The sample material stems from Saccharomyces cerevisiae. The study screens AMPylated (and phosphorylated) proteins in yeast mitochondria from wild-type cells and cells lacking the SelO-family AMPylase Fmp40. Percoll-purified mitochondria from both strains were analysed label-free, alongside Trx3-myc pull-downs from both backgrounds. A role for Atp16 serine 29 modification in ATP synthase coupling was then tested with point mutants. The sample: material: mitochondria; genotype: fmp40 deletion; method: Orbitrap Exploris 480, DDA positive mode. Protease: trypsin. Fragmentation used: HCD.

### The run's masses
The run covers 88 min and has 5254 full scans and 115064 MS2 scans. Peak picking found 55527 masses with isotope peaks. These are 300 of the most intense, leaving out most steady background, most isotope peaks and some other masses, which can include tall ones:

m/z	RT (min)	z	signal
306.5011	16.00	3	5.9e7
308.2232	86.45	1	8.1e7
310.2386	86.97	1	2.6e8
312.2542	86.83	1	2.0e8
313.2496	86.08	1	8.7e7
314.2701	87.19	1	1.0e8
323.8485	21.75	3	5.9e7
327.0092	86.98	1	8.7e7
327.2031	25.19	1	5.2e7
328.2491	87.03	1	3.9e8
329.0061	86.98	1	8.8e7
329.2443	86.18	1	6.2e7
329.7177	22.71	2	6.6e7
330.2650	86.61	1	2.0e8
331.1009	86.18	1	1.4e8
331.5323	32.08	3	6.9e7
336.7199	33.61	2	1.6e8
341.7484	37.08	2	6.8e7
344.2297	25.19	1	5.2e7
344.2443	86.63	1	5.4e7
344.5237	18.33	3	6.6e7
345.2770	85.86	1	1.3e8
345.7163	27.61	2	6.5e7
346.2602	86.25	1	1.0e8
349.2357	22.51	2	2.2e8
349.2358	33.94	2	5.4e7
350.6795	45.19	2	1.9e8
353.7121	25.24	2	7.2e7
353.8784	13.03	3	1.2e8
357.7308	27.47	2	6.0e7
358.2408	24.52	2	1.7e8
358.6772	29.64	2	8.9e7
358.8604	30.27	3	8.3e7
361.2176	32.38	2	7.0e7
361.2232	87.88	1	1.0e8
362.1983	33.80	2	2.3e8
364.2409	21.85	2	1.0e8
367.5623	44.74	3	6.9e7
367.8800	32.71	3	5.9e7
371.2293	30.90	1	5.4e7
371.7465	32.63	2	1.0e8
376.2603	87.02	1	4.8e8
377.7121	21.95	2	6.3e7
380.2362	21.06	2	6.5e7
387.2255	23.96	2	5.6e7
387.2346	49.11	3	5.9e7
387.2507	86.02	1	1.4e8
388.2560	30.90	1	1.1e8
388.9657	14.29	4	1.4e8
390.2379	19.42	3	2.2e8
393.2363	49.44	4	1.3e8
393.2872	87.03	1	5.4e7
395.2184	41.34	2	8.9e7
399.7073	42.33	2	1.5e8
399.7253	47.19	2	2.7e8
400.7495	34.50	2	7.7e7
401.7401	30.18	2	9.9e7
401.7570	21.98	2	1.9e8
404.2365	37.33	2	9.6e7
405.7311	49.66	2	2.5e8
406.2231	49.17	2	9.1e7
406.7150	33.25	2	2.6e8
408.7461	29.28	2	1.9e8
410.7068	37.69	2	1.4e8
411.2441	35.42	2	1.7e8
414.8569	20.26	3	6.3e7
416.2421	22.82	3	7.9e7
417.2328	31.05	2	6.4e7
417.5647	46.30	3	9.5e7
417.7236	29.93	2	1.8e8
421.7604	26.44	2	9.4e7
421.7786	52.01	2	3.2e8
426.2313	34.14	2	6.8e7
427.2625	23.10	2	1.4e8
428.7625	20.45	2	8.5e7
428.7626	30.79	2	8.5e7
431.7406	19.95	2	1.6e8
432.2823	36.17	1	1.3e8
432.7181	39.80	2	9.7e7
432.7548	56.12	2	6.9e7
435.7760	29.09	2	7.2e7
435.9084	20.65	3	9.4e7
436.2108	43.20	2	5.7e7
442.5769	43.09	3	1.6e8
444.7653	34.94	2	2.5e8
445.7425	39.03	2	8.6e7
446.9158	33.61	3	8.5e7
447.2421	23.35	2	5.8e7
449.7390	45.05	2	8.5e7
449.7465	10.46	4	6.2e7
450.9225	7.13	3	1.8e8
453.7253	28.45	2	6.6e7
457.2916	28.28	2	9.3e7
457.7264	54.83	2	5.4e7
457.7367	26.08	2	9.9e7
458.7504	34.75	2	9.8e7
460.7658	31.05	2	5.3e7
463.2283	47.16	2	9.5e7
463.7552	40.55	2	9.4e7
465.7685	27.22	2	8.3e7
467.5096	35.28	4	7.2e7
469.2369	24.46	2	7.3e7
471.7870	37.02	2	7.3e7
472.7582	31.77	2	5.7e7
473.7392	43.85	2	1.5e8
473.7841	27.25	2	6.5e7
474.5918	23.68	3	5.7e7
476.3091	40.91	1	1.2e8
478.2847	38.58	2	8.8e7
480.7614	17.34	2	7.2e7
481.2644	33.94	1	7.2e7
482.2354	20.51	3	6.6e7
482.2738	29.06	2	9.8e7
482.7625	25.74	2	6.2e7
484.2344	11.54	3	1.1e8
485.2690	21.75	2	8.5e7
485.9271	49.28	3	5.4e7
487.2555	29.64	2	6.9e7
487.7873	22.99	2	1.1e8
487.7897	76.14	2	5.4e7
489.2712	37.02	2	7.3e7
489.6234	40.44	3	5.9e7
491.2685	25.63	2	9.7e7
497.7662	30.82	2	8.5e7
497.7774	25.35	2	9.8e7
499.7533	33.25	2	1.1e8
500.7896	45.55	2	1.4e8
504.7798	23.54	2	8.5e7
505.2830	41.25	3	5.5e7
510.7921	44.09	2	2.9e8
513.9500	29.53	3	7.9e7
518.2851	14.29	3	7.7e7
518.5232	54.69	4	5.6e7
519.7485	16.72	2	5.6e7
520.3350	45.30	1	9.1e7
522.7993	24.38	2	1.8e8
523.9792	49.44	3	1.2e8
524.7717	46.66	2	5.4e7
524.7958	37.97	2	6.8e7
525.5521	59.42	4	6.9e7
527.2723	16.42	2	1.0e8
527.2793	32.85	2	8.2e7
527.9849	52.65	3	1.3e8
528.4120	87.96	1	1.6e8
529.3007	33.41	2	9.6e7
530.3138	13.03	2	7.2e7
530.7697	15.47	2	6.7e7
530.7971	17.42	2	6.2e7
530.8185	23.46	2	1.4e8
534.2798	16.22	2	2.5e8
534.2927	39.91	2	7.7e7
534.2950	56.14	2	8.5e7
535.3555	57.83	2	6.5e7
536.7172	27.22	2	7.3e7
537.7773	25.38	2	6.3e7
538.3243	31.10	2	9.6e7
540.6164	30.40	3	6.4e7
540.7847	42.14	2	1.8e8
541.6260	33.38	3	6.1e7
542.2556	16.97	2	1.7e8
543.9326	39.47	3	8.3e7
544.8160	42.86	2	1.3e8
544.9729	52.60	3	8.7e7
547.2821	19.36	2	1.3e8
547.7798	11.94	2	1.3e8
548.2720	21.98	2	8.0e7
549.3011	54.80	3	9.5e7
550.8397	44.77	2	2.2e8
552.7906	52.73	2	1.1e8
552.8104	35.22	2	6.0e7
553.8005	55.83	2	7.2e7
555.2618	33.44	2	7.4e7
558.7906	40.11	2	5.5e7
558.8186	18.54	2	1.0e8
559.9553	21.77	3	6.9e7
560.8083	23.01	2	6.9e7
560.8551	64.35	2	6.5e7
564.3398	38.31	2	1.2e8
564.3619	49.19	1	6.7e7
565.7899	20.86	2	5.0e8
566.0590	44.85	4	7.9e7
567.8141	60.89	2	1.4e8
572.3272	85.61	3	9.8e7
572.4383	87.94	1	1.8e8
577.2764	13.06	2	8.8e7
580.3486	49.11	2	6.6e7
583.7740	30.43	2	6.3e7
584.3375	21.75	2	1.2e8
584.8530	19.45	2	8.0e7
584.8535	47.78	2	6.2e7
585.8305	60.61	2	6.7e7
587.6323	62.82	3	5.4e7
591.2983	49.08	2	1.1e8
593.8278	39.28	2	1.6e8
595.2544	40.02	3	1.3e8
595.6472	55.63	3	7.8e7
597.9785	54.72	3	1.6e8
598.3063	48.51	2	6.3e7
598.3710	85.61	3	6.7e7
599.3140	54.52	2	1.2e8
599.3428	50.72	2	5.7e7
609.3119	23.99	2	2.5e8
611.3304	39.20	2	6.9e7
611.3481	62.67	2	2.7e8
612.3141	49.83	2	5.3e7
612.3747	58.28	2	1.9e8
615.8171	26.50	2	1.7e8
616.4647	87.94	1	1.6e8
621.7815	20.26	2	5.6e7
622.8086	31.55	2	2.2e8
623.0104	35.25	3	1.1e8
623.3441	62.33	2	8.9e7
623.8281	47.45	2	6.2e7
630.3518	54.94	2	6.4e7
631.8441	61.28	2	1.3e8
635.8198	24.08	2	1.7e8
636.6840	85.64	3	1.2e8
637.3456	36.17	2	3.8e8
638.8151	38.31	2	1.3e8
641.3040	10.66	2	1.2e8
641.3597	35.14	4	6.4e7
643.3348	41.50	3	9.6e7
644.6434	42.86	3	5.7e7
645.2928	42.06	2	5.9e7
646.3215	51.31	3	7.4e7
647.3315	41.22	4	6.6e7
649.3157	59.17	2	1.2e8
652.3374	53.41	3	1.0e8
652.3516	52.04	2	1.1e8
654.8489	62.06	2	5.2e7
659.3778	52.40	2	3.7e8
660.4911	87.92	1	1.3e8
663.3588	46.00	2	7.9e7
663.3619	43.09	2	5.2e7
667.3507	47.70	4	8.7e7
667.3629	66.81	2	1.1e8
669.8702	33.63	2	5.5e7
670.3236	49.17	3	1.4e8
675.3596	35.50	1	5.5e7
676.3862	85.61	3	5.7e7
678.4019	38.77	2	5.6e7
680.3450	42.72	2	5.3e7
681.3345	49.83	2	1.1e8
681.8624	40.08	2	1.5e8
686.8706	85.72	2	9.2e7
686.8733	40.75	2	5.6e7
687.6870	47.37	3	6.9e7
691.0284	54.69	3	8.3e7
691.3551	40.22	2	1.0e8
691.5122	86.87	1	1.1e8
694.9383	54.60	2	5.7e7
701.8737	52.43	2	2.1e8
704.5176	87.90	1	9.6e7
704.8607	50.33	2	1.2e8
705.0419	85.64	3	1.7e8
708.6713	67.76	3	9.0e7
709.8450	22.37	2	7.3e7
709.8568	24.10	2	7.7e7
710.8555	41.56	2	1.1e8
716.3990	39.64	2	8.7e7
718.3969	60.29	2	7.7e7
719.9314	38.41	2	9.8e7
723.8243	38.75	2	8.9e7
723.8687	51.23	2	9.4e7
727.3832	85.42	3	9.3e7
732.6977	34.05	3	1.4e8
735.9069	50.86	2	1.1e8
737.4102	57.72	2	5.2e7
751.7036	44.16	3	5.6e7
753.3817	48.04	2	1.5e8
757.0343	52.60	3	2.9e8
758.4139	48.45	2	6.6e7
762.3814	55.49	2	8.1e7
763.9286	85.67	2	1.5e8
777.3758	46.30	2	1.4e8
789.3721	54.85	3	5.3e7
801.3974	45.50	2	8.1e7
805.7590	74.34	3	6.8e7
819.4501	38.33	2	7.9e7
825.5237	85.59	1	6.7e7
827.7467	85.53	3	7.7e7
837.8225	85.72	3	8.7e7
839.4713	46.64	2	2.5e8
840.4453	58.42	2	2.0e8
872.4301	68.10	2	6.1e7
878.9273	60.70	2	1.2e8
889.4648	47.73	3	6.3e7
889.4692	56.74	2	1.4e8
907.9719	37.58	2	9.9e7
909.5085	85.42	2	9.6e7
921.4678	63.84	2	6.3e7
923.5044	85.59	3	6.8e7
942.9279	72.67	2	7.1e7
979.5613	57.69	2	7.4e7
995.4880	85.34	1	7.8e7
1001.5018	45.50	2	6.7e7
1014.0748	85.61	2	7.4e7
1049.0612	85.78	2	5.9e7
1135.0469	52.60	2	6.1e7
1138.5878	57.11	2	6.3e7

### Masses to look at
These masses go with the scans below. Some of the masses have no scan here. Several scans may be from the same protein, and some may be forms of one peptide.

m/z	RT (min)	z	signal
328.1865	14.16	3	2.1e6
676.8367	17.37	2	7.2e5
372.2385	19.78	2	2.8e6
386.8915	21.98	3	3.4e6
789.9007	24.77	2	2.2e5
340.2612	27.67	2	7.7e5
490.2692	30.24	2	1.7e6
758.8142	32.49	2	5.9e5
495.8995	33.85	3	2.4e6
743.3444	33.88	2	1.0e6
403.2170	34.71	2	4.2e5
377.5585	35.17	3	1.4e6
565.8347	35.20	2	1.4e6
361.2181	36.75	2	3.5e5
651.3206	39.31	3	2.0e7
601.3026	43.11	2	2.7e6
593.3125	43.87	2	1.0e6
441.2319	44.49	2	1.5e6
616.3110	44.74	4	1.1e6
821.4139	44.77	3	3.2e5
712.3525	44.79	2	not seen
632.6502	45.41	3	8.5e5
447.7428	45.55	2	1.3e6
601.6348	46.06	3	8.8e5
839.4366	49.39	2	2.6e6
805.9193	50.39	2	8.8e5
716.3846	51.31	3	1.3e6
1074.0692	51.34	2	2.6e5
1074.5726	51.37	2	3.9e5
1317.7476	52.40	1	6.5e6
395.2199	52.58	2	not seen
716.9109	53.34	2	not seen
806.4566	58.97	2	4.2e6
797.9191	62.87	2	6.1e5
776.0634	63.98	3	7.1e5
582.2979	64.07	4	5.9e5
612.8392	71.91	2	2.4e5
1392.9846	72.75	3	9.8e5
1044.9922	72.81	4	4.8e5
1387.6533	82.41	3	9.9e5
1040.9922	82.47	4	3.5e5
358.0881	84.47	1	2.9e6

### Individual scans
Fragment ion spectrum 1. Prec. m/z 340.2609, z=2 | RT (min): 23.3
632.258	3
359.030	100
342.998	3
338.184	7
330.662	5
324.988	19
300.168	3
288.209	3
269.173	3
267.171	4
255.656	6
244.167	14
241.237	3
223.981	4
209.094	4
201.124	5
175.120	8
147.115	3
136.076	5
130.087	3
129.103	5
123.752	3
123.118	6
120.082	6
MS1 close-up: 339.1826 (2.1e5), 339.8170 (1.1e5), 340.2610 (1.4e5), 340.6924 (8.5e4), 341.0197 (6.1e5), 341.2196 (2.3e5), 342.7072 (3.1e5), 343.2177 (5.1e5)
Possible sequences: unidentified

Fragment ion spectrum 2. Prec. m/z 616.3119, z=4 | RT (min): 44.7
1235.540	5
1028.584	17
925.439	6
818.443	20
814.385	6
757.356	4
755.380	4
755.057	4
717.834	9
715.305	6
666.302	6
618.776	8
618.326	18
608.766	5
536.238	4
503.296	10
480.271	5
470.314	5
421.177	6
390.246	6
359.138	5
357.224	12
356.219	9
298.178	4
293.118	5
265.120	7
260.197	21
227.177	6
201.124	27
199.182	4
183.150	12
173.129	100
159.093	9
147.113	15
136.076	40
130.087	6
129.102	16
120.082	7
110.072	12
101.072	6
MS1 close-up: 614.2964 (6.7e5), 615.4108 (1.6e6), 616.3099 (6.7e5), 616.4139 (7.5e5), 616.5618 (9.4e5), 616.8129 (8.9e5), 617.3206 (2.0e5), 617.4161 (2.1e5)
Possible sequences:
1. SLYEQVHHTSHDPISIN(deam)GWIK: 90%
Source protein: Asparagine--tRNA ligase, mitochondrial (SLM5, P25345)
Peak labels: 101.072 -> Imm-Q, 110.072 -> Imm-H, 129.102 -> y1-18, 130.087 -> y1-17, 136.076 -> Imm-Y, 147.113 -> y1, 159.093 -> Imm-W, 173.129 -> a2, 201.124 -> b2, 260.197 -> y2, 298.178 -> int(PIS), 359.138 -> int(N(deam)GW), 503.296 -> y4, 618.326 -> y5, 814.385 -> b14-17^2+, 818.443 -> y7, 1028.584 -> y9

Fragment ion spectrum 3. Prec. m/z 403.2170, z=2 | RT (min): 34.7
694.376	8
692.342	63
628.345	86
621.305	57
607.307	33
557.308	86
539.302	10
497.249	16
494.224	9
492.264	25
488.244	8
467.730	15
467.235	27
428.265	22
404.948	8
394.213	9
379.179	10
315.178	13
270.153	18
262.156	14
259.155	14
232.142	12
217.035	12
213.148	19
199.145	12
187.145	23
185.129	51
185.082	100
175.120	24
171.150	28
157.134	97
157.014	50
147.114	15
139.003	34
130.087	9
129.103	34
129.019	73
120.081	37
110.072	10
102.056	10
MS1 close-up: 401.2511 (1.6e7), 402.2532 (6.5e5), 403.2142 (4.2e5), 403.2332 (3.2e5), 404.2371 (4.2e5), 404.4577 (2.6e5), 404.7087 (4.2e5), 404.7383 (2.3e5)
Possible sequences:
1. LAELM(ox)GR: 99%
Source protein: Pyruvate dehydrogenase E1 component subunit alpha, mitochondrial (PDA1, P16387)
Peak labels: 102.056 -> Imm-E, 157.134 -> a2, 175.120 -> y1, 185.129 -> b2, 232.142 -> y2, 315.178 -> y3-64, 379.179 -> y3, 394.213 -> parent-18^2+, 428.265 -> y4-64, 492.264 -> y4, 557.308 -> y5-64, 621.305 -> y5, 628.345 -> y6-64, 692.342 -> y6

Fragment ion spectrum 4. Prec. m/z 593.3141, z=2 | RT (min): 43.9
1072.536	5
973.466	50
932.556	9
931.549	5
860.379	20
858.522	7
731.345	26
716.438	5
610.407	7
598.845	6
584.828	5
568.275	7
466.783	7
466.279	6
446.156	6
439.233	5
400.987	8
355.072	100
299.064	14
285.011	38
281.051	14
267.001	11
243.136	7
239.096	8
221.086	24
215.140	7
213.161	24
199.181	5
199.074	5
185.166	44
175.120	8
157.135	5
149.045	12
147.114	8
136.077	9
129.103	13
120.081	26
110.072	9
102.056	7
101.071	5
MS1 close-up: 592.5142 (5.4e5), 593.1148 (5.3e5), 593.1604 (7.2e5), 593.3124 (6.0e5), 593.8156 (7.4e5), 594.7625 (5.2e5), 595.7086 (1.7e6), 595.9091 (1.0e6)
Possible sequences:
1. LVLEYETYR: 99%
Source protein: Pyruvate dehydrogenase E1 component subunit alpha, mitochondrial (PDA1, P16387)
Peak labels: 102.056 -> Imm-E, 136.077 -> Imm-Y, 175.120 -> y1, 185.166 -> a2, 213.161 -> b2, 439.233 -> y3, 568.275 -> y4, 731.345 -> y5, 860.379 -> y6, 973.466 -> y7, 1072.536 -> y8

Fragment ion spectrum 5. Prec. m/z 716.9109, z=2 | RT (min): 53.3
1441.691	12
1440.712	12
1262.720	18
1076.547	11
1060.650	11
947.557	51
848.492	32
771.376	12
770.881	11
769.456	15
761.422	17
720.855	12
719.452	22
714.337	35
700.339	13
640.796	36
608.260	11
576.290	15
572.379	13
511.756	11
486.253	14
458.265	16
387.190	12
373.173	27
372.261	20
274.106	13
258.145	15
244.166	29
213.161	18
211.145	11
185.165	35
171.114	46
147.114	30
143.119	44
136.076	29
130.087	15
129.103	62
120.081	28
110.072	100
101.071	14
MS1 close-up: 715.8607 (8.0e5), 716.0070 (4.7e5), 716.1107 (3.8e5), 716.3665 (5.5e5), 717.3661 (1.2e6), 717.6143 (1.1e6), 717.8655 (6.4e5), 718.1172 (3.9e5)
Possible sequences:
1. VASDIVEFTVKPK: 99%
Source protein: Flavohemoprotein (YHB1, P39676)
Peak labels: 120.081 -> Imm-F, 129.103 -> y1-18, 130.087 -> y1-17, 143.119 -> a2, 147.114 -> y1, 171.114 -> b2, 185.165 -> int(IV-28), 213.161 -> int(IV), 244.166 -> y2, 258.145 -> b3, 274.106 -> int(ASD), 372.261 -> y3, 373.173 -> b4, 387.190 -> int(ASDI), 458.265 -> a5, 486.253 -> b5, 572.379 -> y5, 719.452 -> y6, 848.492 -> y7, 947.557 -> y8, 1060.650 -> y9, 1262.720 -> y11

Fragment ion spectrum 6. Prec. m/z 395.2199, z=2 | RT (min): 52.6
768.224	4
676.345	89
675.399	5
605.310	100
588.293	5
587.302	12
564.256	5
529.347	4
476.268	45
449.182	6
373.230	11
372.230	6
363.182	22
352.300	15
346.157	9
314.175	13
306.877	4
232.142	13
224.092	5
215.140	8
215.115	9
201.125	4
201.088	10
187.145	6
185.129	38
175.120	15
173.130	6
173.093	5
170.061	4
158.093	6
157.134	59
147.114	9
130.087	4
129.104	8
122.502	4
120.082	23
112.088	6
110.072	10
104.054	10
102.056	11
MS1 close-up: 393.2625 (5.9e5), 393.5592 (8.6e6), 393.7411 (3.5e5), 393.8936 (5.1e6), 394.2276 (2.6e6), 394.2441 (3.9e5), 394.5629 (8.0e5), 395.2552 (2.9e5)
Relative to scan 3, the neutral mass is about 15.99 Da lighter. Shared peaks include that scan's b2, y1 and y2. Moved by the same mass: scan 3's y3 to 363.182, y4 to 476.268, y5 to 605.310, y6 to 676.345.
Possible sequences:
1. LAELMGR: 99%
Source protein: Pyruvate dehydrogenase E1 component subunit alpha, mitochondrial (PDA1, P16387)
Peak labels: 102.056 -> Imm-E, 104.054 -> Imm-M, 112.088 -> Imm-R-17, 157.134 -> a2, 158.093 -> y1-17, 173.093 -> int(AE-28), 175.120 -> y1, 185.129 -> b2, 201.088 -> int(AE), 215.115 -> y2-17, 232.142 -> y2, 314.175 -> b3, 346.157 -> y3-17, 363.182 -> y3, 476.268 -> y4, 587.302 -> y5-18, 605.310 -> y5, 676.345 -> y6

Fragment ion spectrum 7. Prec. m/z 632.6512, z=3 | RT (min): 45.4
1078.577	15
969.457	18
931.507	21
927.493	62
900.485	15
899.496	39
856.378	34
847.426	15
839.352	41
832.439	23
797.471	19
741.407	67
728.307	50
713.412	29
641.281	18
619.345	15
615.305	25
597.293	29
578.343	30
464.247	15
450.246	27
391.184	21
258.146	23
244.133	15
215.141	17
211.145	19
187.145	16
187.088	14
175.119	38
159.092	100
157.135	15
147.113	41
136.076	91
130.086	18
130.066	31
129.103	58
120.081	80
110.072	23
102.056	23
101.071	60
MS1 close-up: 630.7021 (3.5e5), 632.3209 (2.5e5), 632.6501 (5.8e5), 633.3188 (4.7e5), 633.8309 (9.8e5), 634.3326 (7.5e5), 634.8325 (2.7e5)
Possible sequences:
1. PNRPIYWIQSSYDEK: 99%
Source protein: Flavohemoprotein (YHB1, P39676)
Peak labels: 101.071 -> Imm-Q, 102.056 -> Imm-E, 129.103 -> y1-18, 130.086 -> y1-17, 136.076 -> Imm-Y, 147.113 -> y1, 159.092 -> Imm-W, 187.088 -> y3-18^2+, 211.145 -> int(PI), 258.146 -> y2-18, 391.184 -> y3, 464.247 -> b7^2+, 578.343 -> b5, 641.281 -> y5, 713.412 -> a6, 728.307 -> y6, 741.407 -> b6, 839.352 -> y7-17, 856.378 -> y7, 899.496 -> a7, 927.493 -> b7, 969.457 -> y8

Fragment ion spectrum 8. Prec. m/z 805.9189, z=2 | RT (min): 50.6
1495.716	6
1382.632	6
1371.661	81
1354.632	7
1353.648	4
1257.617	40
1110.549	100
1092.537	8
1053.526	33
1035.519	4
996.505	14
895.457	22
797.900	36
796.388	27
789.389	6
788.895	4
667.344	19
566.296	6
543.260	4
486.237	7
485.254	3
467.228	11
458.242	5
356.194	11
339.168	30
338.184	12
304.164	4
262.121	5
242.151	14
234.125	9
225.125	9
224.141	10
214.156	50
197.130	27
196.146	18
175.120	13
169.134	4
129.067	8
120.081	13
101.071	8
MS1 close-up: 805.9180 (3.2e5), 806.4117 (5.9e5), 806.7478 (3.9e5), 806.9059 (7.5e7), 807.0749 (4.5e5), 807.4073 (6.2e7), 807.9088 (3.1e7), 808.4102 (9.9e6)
Possible sequences:
1. FLIEM(ox)NSNISSIAR: 60%
Source protein: Citrate synthase 3, mitochondrial (CIT3, P43635), if the peptide is right
Peak labels: 120.081 -> Imm-F, 175.120 -> y1

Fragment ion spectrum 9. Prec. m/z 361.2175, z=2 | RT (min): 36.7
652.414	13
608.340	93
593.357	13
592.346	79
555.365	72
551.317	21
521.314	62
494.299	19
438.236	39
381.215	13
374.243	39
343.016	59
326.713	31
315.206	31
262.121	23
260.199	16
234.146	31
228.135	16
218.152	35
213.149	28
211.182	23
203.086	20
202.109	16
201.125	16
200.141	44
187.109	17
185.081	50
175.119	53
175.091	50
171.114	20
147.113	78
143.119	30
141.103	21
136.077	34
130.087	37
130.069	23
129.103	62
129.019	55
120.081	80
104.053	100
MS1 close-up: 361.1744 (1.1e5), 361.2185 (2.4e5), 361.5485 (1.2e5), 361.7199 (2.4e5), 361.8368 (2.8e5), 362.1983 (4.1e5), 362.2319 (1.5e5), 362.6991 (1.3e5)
Possible sequences:
1. LGGIFSK: 50%
2. LGGLFSK: 50%
Source protein: DNA replication regulator DPB11 (DPB11, P47027) (or a close relative)
Peak labels (top candidate): 120.081 -> Imm-F, 129.103 -> y1-18, 130.087 -> y1-17, 143.119 -> a2, 147.113 -> y1, 171.114 -> b2, 200.141 -> a3, 228.135 -> b3, 234.146 -> y2, 381.215 -> y3, 494.299 -> y4, 551.317 -> y5, 608.340 -> y6

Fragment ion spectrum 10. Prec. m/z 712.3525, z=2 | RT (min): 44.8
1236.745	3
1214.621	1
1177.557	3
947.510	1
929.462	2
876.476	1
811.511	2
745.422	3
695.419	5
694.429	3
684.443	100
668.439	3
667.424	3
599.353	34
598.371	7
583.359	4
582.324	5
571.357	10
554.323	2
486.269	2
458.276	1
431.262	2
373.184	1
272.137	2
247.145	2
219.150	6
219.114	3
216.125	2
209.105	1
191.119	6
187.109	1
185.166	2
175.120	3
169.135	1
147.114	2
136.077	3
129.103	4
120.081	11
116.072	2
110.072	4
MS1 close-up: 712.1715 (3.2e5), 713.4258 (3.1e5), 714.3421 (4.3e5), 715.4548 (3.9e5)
Possible sequences:
1. VFDDAMSNLGVQK: 90%
Source protein: Thiosulfate sulfurtransferase TUM1 (TUM1, Q08686)
Peak labels: 120.081 -> Imm-F, 129.103 -> y1-18, 147.114 -> y1, 219.150 -> a2, 247.145 -> b2, 431.262 -> y4, 745.422 -> y7, 876.476 -> y8, 947.510 -> y9, 1177.557 -> y11

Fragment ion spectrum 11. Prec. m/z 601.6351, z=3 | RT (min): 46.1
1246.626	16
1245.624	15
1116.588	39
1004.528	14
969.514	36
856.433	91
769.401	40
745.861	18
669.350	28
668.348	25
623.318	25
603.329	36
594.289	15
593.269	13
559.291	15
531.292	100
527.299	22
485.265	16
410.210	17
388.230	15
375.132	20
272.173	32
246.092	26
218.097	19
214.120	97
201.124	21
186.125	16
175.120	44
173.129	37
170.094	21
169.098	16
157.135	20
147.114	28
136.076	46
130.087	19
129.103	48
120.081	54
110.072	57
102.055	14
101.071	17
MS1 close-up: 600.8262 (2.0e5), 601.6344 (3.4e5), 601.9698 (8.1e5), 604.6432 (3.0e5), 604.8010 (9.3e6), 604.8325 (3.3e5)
Possible sequences:
1. GGVVNMEFLSTHPASTR: 99%
Source protein: Mitochondrial metalloendopeptidase OMA1 (OMA1, P36163)
Peak labels: 102.055 -> Imm-E, 110.072 -> Imm-H, 120.081 -> Imm-F, 169.098 -> int(PA), 173.129 -> int(LS-28), 175.120 -> y1, 186.125 -> a3, 201.124 -> int(LS), 214.120 -> b3, 218.097 -> int(NM-28), 246.092 -> int(NM), 375.132 -> int(NME), 410.210 -> b5-17, 485.265 -> y9^2+, 531.292 -> y5, 623.318 -> y11^2+, 668.348 -> y6, 745.861 -> y13^2+, 769.401 -> y7, 856.433 -> y8, 969.514 -> y9, 1116.588 -> y10, 1245.624 -> y11, 1246.626 -> y11 13C

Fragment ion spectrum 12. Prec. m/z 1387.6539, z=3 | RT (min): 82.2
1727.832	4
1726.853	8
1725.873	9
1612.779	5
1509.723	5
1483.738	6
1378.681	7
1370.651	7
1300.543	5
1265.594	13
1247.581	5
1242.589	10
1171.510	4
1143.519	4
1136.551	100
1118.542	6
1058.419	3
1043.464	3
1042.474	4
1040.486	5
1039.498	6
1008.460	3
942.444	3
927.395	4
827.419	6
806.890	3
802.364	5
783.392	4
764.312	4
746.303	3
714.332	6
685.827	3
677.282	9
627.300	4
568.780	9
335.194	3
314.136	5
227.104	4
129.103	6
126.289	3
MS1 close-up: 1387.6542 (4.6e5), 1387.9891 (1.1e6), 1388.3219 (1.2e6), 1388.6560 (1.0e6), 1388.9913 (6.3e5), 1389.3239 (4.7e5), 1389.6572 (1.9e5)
Possible sequences:
1. KAPEDIEGSDTVQIELPESSFESYMLEPPDLSYETSK: 99%
Source protein: Pyruvate dehydrogenase E1 component subunit alpha, mitochondrial (PDA1, P16387)
Peak labels: 129.103 -> y1-18, 227.104 -> int(PE), 314.136 -> int(PES), 335.194 -> y3, 568.780 -> y10^2+, 627.300 -> y5, 677.282 -> int(PESSFE), 685.827 -> b13^2+, 714.332 -> y6, 783.392 -> b7, 806.890 -> b15^2+, 827.419 -> y7, 942.444 -> y8, 1039.498 -> y9, 1042.474 -> b10, 1118.542 -> y10-18, 1136.551 -> y10, 1143.519 -> b11, 1242.589 -> b12, 1247.581 -> y11-18, 1265.594 -> y11, 1370.651 -> b13, 1378.681 -> y12, 1483.738 -> b14, 1509.723 -> y13, 1612.779 -> b15, 1725.873 -> b16

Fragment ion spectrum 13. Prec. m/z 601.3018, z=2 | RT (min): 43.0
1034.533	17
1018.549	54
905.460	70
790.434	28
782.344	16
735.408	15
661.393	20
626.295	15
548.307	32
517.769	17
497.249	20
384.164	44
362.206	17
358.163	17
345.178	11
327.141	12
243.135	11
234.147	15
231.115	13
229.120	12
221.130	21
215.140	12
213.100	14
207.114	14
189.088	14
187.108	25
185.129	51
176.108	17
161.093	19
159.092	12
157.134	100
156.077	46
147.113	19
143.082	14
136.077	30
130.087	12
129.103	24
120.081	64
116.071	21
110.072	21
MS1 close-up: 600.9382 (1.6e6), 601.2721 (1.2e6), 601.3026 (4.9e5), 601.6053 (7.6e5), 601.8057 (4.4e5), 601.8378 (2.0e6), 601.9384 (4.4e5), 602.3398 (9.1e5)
Possible sequences:
1. FTAM(ox)LEFAQK: 60%
Source protein: Citrate synthase 3, mitochondrial (CIT3, P43635), if the peptide is right
Peak labels: 120.081 -> Imm-F, 129.103 -> y1-18, 130.087 -> y1-17, 147.113 -> y1, 221.130 -> a2, 231.115 -> b2-18, 735.408 -> y6
Apparently also in the isolation window: AIIDELSVQSK [z=2] - 185.129 -> b2, 234.147 -> y2, 362.206 -> y3, 548.307 -> y5, 790.434 -> y7, 905.460 -> y8

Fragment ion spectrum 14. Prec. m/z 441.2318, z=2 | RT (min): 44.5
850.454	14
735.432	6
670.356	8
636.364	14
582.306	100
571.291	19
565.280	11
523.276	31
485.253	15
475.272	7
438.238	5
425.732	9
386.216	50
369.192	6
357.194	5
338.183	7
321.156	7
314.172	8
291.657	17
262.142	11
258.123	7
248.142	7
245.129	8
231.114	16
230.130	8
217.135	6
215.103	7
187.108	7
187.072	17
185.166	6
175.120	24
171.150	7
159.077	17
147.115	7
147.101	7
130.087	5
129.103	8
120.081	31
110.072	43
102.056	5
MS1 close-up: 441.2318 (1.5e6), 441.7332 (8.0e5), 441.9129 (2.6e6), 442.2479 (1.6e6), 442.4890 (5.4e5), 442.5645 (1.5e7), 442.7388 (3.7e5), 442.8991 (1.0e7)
Possible sequences:
1. DAIPFYR: 99%
Source protein: Asparagine--tRNA ligase, mitochondrial (SLM5, P25345)
Peak labels: 120.081 -> Imm-F, 159.077 -> a2, 175.120 -> y1, 187.072 -> b2, 217.135 -> int(PF-28), 245.129 -> int(PF), 291.657 -> y4^2+, 321.156 -> y2-17, 338.183 -> y2, 485.253 -> y3, 565.280 -> y4-17, 582.306 -> y4

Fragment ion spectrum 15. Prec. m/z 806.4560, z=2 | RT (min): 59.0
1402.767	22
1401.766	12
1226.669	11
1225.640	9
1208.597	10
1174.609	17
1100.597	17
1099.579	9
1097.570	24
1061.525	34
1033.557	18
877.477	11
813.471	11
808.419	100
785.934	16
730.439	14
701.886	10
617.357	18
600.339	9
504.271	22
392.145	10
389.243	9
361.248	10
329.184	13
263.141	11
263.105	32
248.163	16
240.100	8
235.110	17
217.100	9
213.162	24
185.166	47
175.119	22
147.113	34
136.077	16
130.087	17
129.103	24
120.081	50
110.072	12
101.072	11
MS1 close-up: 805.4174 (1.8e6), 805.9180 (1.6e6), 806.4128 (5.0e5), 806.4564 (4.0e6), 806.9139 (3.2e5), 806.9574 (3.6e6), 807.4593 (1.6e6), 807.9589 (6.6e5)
Possible sequences:
1. IVGELM(ox)QPGGVRALR: 45%
Source protein: Squalene epoxidase ERG1 (ERG1, P32476), if the peptide is right
Peak labels: 101.072 -> Imm-Q, 175.119 -> y1, 185.166 -> a2, 213.162 -> b2, 877.477 -> b9-64, 1097.570 -> b11, 1100.597 -> y10

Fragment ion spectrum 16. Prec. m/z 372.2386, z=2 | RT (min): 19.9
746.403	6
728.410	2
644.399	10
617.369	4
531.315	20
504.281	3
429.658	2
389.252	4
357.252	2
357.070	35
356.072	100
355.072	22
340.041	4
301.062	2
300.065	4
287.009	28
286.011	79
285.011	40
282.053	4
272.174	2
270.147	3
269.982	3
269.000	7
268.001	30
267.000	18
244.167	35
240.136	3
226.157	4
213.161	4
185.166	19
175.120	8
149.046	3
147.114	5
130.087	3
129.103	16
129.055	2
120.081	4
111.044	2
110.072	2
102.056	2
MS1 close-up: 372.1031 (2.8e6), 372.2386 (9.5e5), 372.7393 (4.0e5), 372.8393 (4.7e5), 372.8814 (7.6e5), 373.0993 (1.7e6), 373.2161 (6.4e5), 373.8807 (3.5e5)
Possible sequences:
1. VLSSLPK: 99%
Source protein: Citrate synthase 3, mitochondrial (CIT3, P43635)
Peak labels: 129.103 -> y1-18, 130.087 -> y1-17, 147.114 -> y1, 185.166 -> a2, 213.161 -> b2, 226.157 -> y2-18, 244.167 -> y2, 357.252 -> y3, 531.315 -> y5, 644.399 -> y6

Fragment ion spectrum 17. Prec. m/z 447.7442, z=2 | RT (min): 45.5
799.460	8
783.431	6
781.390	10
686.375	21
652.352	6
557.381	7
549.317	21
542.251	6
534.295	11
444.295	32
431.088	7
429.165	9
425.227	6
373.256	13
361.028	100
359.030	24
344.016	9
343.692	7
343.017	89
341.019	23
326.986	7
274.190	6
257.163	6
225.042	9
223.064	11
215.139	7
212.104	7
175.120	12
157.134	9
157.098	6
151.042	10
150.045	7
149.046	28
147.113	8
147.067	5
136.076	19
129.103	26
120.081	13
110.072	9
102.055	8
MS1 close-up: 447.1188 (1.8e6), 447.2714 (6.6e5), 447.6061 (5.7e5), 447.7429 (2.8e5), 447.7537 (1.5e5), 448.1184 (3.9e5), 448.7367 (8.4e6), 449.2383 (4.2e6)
Possible sequences:
1. IENIFMK: 90%
Source protein: Mitochondrial metalloendopeptidase OMA1 (OMA1, P36163)
Peak labels: 102.055 -> Imm-E, 120.081 -> Imm-F, 129.103 -> y1-18, 147.113 -> y1, 215.139 -> a2, 425.227 -> y3, 652.352 -> y5, 781.390 -> y6

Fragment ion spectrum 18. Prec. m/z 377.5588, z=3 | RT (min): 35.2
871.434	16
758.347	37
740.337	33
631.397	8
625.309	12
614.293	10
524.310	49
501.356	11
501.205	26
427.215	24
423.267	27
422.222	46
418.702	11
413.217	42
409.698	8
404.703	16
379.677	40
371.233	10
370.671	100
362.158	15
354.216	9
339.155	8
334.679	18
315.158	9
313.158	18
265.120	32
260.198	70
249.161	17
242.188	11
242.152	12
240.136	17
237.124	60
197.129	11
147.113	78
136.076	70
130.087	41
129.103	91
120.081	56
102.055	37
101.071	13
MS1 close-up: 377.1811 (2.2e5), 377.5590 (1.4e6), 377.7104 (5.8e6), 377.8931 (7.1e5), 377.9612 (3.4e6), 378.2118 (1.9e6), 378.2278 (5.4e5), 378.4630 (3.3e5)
Possible sequences:
1. KQPFELQIK: 90%
Source protein: Asparagine--tRNA ligase, mitochondrial (SLM5, P25345)
Peak labels: 101.071 -> Imm-Q, 102.055 -> Imm-E, 120.081 -> Imm-F, 129.103 -> y1-18, 130.087 -> y1-17, 147.113 -> y1, 240.136 -> b2-17, 242.188 -> y2-18, 260.198 -> y2, 354.216 -> b3, 371.233 -> y3-17

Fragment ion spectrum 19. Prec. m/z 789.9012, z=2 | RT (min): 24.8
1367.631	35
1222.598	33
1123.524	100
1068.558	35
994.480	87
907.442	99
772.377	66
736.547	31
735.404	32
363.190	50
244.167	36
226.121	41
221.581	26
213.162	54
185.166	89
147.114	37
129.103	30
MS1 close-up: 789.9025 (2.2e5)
Possible sequences:
1. VLGSVESGN(deam)SATISEK: 85%
Source protein: Protein PET54 (PET54, P10834)
Peak labels: 129.103 -> y1-18, 147.114 -> y1, 185.166 -> a2, 213.162 -> b2, 363.190 -> y3, 735.404 -> y7, 907.442 -> y9, 994.480 -> y10, 1123.524 -> y11, 1222.598 -> y12

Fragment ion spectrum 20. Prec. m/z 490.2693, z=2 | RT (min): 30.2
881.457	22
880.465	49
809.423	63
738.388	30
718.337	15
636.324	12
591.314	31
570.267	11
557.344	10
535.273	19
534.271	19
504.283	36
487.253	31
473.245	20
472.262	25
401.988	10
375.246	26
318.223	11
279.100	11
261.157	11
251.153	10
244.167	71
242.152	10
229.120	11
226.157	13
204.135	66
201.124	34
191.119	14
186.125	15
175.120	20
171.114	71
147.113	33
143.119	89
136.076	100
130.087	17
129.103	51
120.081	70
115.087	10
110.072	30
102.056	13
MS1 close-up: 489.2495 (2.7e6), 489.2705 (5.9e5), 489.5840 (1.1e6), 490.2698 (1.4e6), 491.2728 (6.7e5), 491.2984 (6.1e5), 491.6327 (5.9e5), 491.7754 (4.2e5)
Possible sequences:
1. VAAFSPYPK: 99%
Source protein: Thiosulfate sulfurtransferase TUM1 (TUM1, Q08686)
Peak labels: 120.081 -> Imm-F, 129.103 -> y1-18, 130.087 -> y1-17, 136.076 -> Imm-Y, 143.119 -> a2, 147.113 -> y1, 171.114 -> b2, 226.157 -> y2-18, 242.152 -> b3, 244.167 -> y2, 487.253 -> y4-17, 504.283 -> y4, 591.314 -> y5, 738.388 -> y6, 809.423 -> y7, 880.465 -> y8

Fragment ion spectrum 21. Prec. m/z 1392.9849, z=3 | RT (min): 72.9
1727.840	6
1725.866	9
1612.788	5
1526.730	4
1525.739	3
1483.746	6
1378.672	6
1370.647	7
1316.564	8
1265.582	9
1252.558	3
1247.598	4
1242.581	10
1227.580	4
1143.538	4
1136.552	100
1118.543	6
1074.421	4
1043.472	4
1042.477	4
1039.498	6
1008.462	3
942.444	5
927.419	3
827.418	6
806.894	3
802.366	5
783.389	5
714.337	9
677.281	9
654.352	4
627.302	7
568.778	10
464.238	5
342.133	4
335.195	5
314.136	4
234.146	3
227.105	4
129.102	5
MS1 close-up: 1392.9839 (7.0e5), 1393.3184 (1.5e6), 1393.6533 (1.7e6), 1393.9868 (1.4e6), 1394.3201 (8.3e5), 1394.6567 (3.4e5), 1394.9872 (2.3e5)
Compared with scan 12, this peptide measures about 15.99 Da heavier. The peaks in common include that scan's y6, y7, y8, y9, y10, y10^2+, y11 and y12. Moved by the same mass: scan 12's y13 to 1525.739.
Possible sequences:
1. KAPEDIEGSDTVQIELPESSFESYM(ox)LEPPDLSYETSK: 99%
Source protein: Pyruvate dehydrogenase E1 component subunit alpha, mitochondrial (PDA1, P16387)
Peak labels: 129.102 -> y1-18, 227.105 -> int(PE), 234.146 -> y2, 314.136 -> int(PES), 335.195 -> y3, 342.133 -> int(PED), 464.238 -> y4, 568.778 -> y10^2+, 627.302 -> y5, 654.352 -> b6, 677.281 -> int(PESSFE), 714.337 -> y6, 783.389 -> b7, 806.894 -> b15^2+, 827.418 -> y7, 942.444 -> y8, 1039.498 -> y9, 1042.477 -> b10, 1043.472 -> b10 13C, 1118.543 -> y10-18, 1136.552 -> y10, 1143.538 -> b11, 1242.581 -> b12, 1247.598 -> y11-18, 1265.582 -> y11, 1370.647 -> b13, 1378.672 -> y12, 1483.746 -> b14, 1525.739 -> y13, 1526.730 -> y13 13C, 1612.788 -> b15, 1725.866 -> b16

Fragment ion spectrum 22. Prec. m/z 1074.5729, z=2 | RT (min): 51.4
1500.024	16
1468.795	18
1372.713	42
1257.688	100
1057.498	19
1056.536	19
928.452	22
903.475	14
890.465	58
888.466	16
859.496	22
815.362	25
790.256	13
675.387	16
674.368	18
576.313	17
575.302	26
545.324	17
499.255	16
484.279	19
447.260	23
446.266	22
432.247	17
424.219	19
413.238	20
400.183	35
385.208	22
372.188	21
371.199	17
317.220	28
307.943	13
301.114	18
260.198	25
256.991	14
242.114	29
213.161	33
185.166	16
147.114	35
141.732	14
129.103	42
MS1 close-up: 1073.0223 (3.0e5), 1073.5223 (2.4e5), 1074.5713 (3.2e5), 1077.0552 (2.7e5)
Possible sequences:
1. IVEAAYKDPSVDNSLLDGIK at M+1: 99%
Source protein: Mitochondrial metalloendopeptidase OMA1 (OMA1, P36163)
Peak labels: 129.103 -> y1-18, 147.114 -> y1, 185.166 -> a2, 213.161 -> b2, 260.198 -> y2, 317.220 -> y3, 413.238 -> b4, 432.247 -> y4, 484.279 -> b5, 545.324 -> y5, 859.496 -> y8, 890.465 -> b8, 903.475 -> y17^2+, 1056.536 -> b10-18, 1257.688 -> y12, 1372.713 -> y13

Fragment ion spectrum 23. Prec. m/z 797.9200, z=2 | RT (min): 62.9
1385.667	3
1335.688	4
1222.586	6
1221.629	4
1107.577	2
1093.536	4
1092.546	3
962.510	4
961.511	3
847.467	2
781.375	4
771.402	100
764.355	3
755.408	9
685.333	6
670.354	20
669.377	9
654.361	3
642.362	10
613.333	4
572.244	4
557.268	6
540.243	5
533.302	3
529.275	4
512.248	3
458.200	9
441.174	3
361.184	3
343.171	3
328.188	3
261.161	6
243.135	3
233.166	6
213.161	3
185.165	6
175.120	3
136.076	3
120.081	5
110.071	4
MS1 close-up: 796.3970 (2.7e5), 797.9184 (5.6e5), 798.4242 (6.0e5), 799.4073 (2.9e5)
Possible sequences:
1. FLIEMNSNISSIAR: 90%
Source protein: Citrate synthase 3, mitochondrial (CIT3, P43635)
Peak labels: 120.081 -> Imm-F, 175.120 -> y1, 233.166 -> a2, 261.161 -> b2, 533.302 -> y5, 847.467 -> y8, 961.511 -> y9, 1092.546 -> y10

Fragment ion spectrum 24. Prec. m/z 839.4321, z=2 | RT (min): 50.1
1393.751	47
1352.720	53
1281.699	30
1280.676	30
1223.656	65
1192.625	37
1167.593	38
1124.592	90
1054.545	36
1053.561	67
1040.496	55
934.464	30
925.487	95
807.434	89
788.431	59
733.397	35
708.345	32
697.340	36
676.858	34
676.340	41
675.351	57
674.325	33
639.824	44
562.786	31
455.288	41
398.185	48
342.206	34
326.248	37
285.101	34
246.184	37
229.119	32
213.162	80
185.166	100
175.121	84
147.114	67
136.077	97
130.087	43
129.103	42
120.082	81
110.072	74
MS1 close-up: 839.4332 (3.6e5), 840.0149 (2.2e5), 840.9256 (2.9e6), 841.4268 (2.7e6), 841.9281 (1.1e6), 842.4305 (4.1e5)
Possible sequences:
1. M(ox)HLIDLGIATEAEVK and a sodium ion in place of a proton (+21.982 Da), position not fixed by the fragments: 40%
Source protein: Pyruvate dehydrogenase E1 component subunit alpha, mitochondrial (PDA1, P16387), if the peptide is right
Peak labels: 110.072 -> Imm-H, 129.103 -> y1-18, 130.087 -> y1-17, 147.114 -> y1, 246.184 -> y2, 285.101 -> b2, 398.185 -> b3, 676.340 -> y6, 807.434 -> parent-64^2+, 1167.593 -> y11, 1280.676 -> y12, 1393.751 -> y13

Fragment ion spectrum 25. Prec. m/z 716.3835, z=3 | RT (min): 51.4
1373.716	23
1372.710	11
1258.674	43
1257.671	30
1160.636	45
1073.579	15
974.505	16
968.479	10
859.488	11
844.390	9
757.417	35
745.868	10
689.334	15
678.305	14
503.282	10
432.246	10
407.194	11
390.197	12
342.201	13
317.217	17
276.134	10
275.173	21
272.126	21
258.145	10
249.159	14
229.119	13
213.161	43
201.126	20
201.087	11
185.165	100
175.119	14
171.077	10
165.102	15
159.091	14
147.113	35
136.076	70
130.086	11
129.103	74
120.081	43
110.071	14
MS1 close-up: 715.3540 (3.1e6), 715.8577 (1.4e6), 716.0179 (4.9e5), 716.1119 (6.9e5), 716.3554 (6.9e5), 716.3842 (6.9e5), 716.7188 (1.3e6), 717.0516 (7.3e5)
Possible sequences:
1. IVEAAYKDPSVDNSLLDGIK: 99%
Source protein: Mitochondrial metalloendopeptidase OMA1 (OMA1, P36163)
Peak labels: 129.103 -> y1-18, 130.086 -> y1-17, 136.076 -> Imm-Y, 147.113 -> y1, 185.165 -> a2, 201.087 -> int(EA), 201.126 -> int(SL), 213.161 -> b2, 229.119 -> int(VE), 272.126 -> int(EAA), 317.217 -> y3, 342.201 -> b3, 407.194 -> int(YKD), 432.246 -> y4, 757.417 -> b7-18, 859.488 -> y8, 974.505 -> y9, 1073.579 -> y10, 1160.636 -> y11, 1257.671 -> y12, 1258.674 -> y12 13C, 1372.710 -> y13

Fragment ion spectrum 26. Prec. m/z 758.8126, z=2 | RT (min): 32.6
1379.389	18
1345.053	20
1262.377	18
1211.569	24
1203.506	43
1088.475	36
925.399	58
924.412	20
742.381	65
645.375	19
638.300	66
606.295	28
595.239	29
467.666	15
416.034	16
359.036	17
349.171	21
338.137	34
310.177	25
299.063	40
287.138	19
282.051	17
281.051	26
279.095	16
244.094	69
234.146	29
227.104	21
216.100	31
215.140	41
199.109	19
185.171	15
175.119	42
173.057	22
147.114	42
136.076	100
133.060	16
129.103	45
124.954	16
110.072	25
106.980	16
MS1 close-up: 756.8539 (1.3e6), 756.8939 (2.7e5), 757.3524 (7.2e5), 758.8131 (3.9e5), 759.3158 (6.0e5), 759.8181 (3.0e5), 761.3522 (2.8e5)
Possible sequences:
1. GDAADYSLEMDDSK: 99%
Source protein: Protein PET54 (PET54, P10834)
Peak labels: 129.103 -> y1-18, 136.076 -> Imm-Y, 147.114 -> y1, 173.057 -> b2, 216.100 -> a3, 234.146 -> y2, 244.094 -> b3, 349.171 -> y3, 595.239 -> y5, 924.412 -> y8

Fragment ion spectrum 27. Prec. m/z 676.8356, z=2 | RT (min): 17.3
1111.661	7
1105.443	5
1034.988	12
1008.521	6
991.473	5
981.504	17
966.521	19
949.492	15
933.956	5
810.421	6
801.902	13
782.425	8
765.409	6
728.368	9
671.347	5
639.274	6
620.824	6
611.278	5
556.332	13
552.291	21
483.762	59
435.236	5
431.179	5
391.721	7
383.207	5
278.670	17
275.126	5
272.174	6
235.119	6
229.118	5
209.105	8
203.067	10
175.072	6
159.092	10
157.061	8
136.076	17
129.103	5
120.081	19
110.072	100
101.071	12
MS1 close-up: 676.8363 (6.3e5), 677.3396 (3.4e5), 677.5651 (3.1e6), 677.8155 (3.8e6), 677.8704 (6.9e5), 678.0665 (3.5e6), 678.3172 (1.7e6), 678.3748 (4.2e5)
Possible sequences:
1. WGQPLQTEHEK: 60%
Source protein: Asparagine--tRNA ligase, mitochondrial (SLM5, P25345), if the peptide is right
Peak labels: 101.071 -> Imm-Q, 110.072 -> Imm-H, 129.103 -> y1-18, 159.092 -> Imm-W, 981.504 -> y8
Apparently also in the isolation window: SDLDAHSDTYFNTHHPSPEQRPR [z=4] - 203.067 -> b2, 272.174 -> y2, 431.179 -> b4, 556.332 -> y4, 639.274 -> b6, 782.425 -> y6, 1105.443 -> b10

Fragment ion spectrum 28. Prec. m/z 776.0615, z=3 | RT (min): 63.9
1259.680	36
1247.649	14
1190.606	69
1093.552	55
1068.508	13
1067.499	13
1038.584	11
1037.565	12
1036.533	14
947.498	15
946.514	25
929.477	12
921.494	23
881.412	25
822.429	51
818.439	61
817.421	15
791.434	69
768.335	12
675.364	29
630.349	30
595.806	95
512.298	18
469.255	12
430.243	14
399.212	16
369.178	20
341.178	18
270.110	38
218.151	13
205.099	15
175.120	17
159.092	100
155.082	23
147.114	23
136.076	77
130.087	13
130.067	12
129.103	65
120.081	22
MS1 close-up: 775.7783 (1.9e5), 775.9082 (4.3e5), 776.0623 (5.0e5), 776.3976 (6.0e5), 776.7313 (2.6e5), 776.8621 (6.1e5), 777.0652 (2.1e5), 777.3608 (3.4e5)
Possible sequences:
1. KM(ox)YEEALWPGWKPFDITAK: 90%
Source protein: Flavohemoprotein (YHB1, P39676)
Peak labels: 120.081 -> Imm-F, 129.103 -> y1-18, 130.087 -> y1-17, 136.076 -> Imm-Y, 147.114 -> y1, 159.092 -> Imm-W, 218.151 -> y2, 630.349 -> y11^2+, 768.335 -> b6, 791.434 -> y7, 817.421 -> b7-64, 881.412 -> b7, 1067.499 -> b8, 1068.508 -> b8 13C, 1259.680 -> y11

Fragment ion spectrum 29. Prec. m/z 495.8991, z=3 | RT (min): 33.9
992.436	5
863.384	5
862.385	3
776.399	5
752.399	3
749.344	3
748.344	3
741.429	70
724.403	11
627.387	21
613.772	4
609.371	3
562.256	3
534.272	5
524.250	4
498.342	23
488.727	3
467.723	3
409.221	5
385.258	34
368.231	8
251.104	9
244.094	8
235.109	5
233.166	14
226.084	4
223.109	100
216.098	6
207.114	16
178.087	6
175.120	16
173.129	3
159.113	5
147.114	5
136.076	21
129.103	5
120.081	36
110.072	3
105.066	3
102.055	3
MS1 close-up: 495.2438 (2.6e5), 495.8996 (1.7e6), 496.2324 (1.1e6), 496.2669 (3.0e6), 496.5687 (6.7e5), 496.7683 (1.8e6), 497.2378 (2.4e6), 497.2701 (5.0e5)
Possible sequences:
1. FISFENSHDAYR: 90%
Source protein: Protein PET54 (PET54, P10834)
Peak labels: 102.055 -> Imm-E, 110.072 -> Imm-H, 120.081 -> Imm-F, 136.076 -> Imm-Y, 175.120 -> y1, 233.166 -> a2, 409.221 -> y3, 524.250 -> y4, 748.344 -> y6, 862.385 -> y7
Apparently also in the isolation window: SYNELPLR [z=2] - 251.104 -> b2, 385.258 -> y3, 498.342 -> y4, 627.387 -> y5, 741.429 -> y6

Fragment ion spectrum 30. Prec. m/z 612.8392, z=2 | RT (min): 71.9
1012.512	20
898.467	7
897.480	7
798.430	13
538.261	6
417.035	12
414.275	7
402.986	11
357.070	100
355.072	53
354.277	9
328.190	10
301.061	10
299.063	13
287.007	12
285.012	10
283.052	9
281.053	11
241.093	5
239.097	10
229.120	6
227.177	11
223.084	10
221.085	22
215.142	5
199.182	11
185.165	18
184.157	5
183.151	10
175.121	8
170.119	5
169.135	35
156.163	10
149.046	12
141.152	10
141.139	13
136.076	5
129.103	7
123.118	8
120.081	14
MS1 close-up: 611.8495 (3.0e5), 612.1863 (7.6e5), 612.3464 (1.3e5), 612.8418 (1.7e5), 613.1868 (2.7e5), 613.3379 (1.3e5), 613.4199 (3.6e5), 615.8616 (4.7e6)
Possible sequences:
1. LVDVFISEFR: 99%
Source protein: tRNA pseudouridine(32) synthase, mitochondrial (PUS9, Q12069)
Peak labels: 120.081 -> Imm-F, 175.121 -> y1, 185.165 -> a2, 328.190 -> b3, 538.261 -> y4, 798.430 -> y6, 897.480 -> y7, 1012.512 -> y8

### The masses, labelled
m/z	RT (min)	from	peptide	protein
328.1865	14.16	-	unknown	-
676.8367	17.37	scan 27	WGQPLQTEHEK (uncertain)	SLM5, if the peptide is right
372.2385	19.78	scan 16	VLSSLPK	CIT3
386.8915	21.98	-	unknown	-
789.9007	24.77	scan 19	VLGSVESGN(deam)SATISEK	PET54
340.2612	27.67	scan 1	unknown	-
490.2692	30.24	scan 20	VAAFSPYPK	TUM1
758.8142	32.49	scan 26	GDAADYSLEMDDSK	PET54
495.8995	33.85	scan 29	FISFENSHDAYR	PET54
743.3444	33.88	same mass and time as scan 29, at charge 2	FISFENSHDAYR	PET54
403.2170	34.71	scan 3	LAELM(ox)GR	PDA1
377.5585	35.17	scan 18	KQPFELQIK	SLM5
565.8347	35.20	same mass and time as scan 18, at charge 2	KQPFELQIK	SLM5
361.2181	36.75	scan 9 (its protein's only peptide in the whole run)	LGGIFSK (I or L uncertain)	DPB11 (or a close relative) (rests on one peptide)
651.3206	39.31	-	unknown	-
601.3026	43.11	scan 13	FTAM(ox)LEFAQK (uncertain)	CIT3, if the peptide is right
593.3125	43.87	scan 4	LVLEYETYR	PDA1
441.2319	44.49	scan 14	DAIPFYR	SLM5
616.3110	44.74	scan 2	SLYEQVHHTSHDPISIN(deam)GWIK	SLM5
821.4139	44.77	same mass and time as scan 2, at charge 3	SLYEQVHHTSHDPISIN(deam)GWIK	SLM5
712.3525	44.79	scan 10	VFDDAMSNLGVQK	TUM1
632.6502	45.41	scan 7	PNRPIYWIQSSYDEK	YHB1
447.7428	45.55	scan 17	IENIFMK	OMA1
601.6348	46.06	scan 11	GGVVNMEFLSTHPASTR	OMA1
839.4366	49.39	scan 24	M(ox)HLIDLGIATEAEVK with a sodium ion in place of a proton (+21.982 Da); the site is not settled (only a guess)	PDA1, if the peptide is right
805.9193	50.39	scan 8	FLIEM(ox)NSNISSIAR (uncertain)	CIT3, if the peptide is right
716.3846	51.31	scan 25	IVEAAYKDPSVDNSLLDGIK	OMA1
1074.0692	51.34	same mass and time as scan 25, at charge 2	IVEAAYKDPSVDNSLLDGIK	OMA1
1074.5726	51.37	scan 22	IVEAAYKDPSVDNSLLDGIK at M+1	OMA1
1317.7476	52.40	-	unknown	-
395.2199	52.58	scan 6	LAELMGR	PDA1
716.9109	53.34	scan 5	VASDIVEFTVKPK	YHB1
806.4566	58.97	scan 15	IVGELM(ox)QPGGVRALR (only a guess)	ERG1, if the peptide is right
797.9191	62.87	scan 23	FLIEMNSNISSIAR	CIT3
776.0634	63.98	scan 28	KM(ox)YEEALWPGWKPFDITAK	YHB1
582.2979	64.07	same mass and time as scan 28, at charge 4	KM(ox)YEEALWPGWKPFDITAK	YHB1
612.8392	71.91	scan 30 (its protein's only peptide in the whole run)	LVDVFISEFR	PUS9 (rests on one peptide)
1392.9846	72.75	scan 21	KAPEDIEGSDTVQIELPESSFESYM(ox)LEPPDLSYETSK	PDA1
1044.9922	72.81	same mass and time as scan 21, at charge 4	KAPEDIEGSDTVQIELPESSFESYM(ox)LEPPDLSYETSK	PDA1
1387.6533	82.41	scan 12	KAPEDIEGSDTVQIELPESSFESYMLEPPDLSYETSK	PDA1
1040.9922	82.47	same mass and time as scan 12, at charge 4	KAPEDIEGSDTVQIELPESSFESYMLEPPDLSYETSK	PDA1
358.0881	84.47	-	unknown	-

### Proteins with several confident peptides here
- Scans 2, 14 and 18: 3 peptides of Asparagine--tRNA ligase, mitochondrial (SLM5, P25345). These scans cover residues 21-41, 101-109 and 478-484 of its 492 residues. Scan 27 may belong here too.
- Scans 3, 4, 6, 12 and 21: 3 peptides of Pyruvate dehydrogenase E1 component subunit alpha, mitochondrial (PDA1, P16387). These scans cover residues 42-78, 155-161 and 300-308 of its 420 residues. Scan 24 may belong here too.
- Scans 5, 7 and 28: 3 peptides of Flavohemoprotein (YHB1, P39676). These scans cover residues 139-157, 160-172 and 299-313 of its 399 residues.
- Scans 10 and 20: 2 peptides of Thiosulfate sulfurtransferase TUM1 (TUM1, Q08686). These scans cover residues 77-89 and 140-148 of its 304 residues.
- Scans 11, 17, 22 and 25: 3 peptides of Mitochondrial metalloendopeptidase OMA1 (OMA1, P36163). These scans cover residues 132-158 and 295-311 of its 345 residues.
- Scans 16 and 23: 2 peptides of Citrate synthase 3, mitochondrial (CIT3, P43635). These scans cover residues 152-158 and 325-338 of its 486 residues. Scans 8 and 13 may belong here too.
- Scans 19, 26 and 29: 3 peptides of Protein PET54 (PET54, P10834). These scans cover residues 21-36, 241-252 and 272-285 of its 293 residues.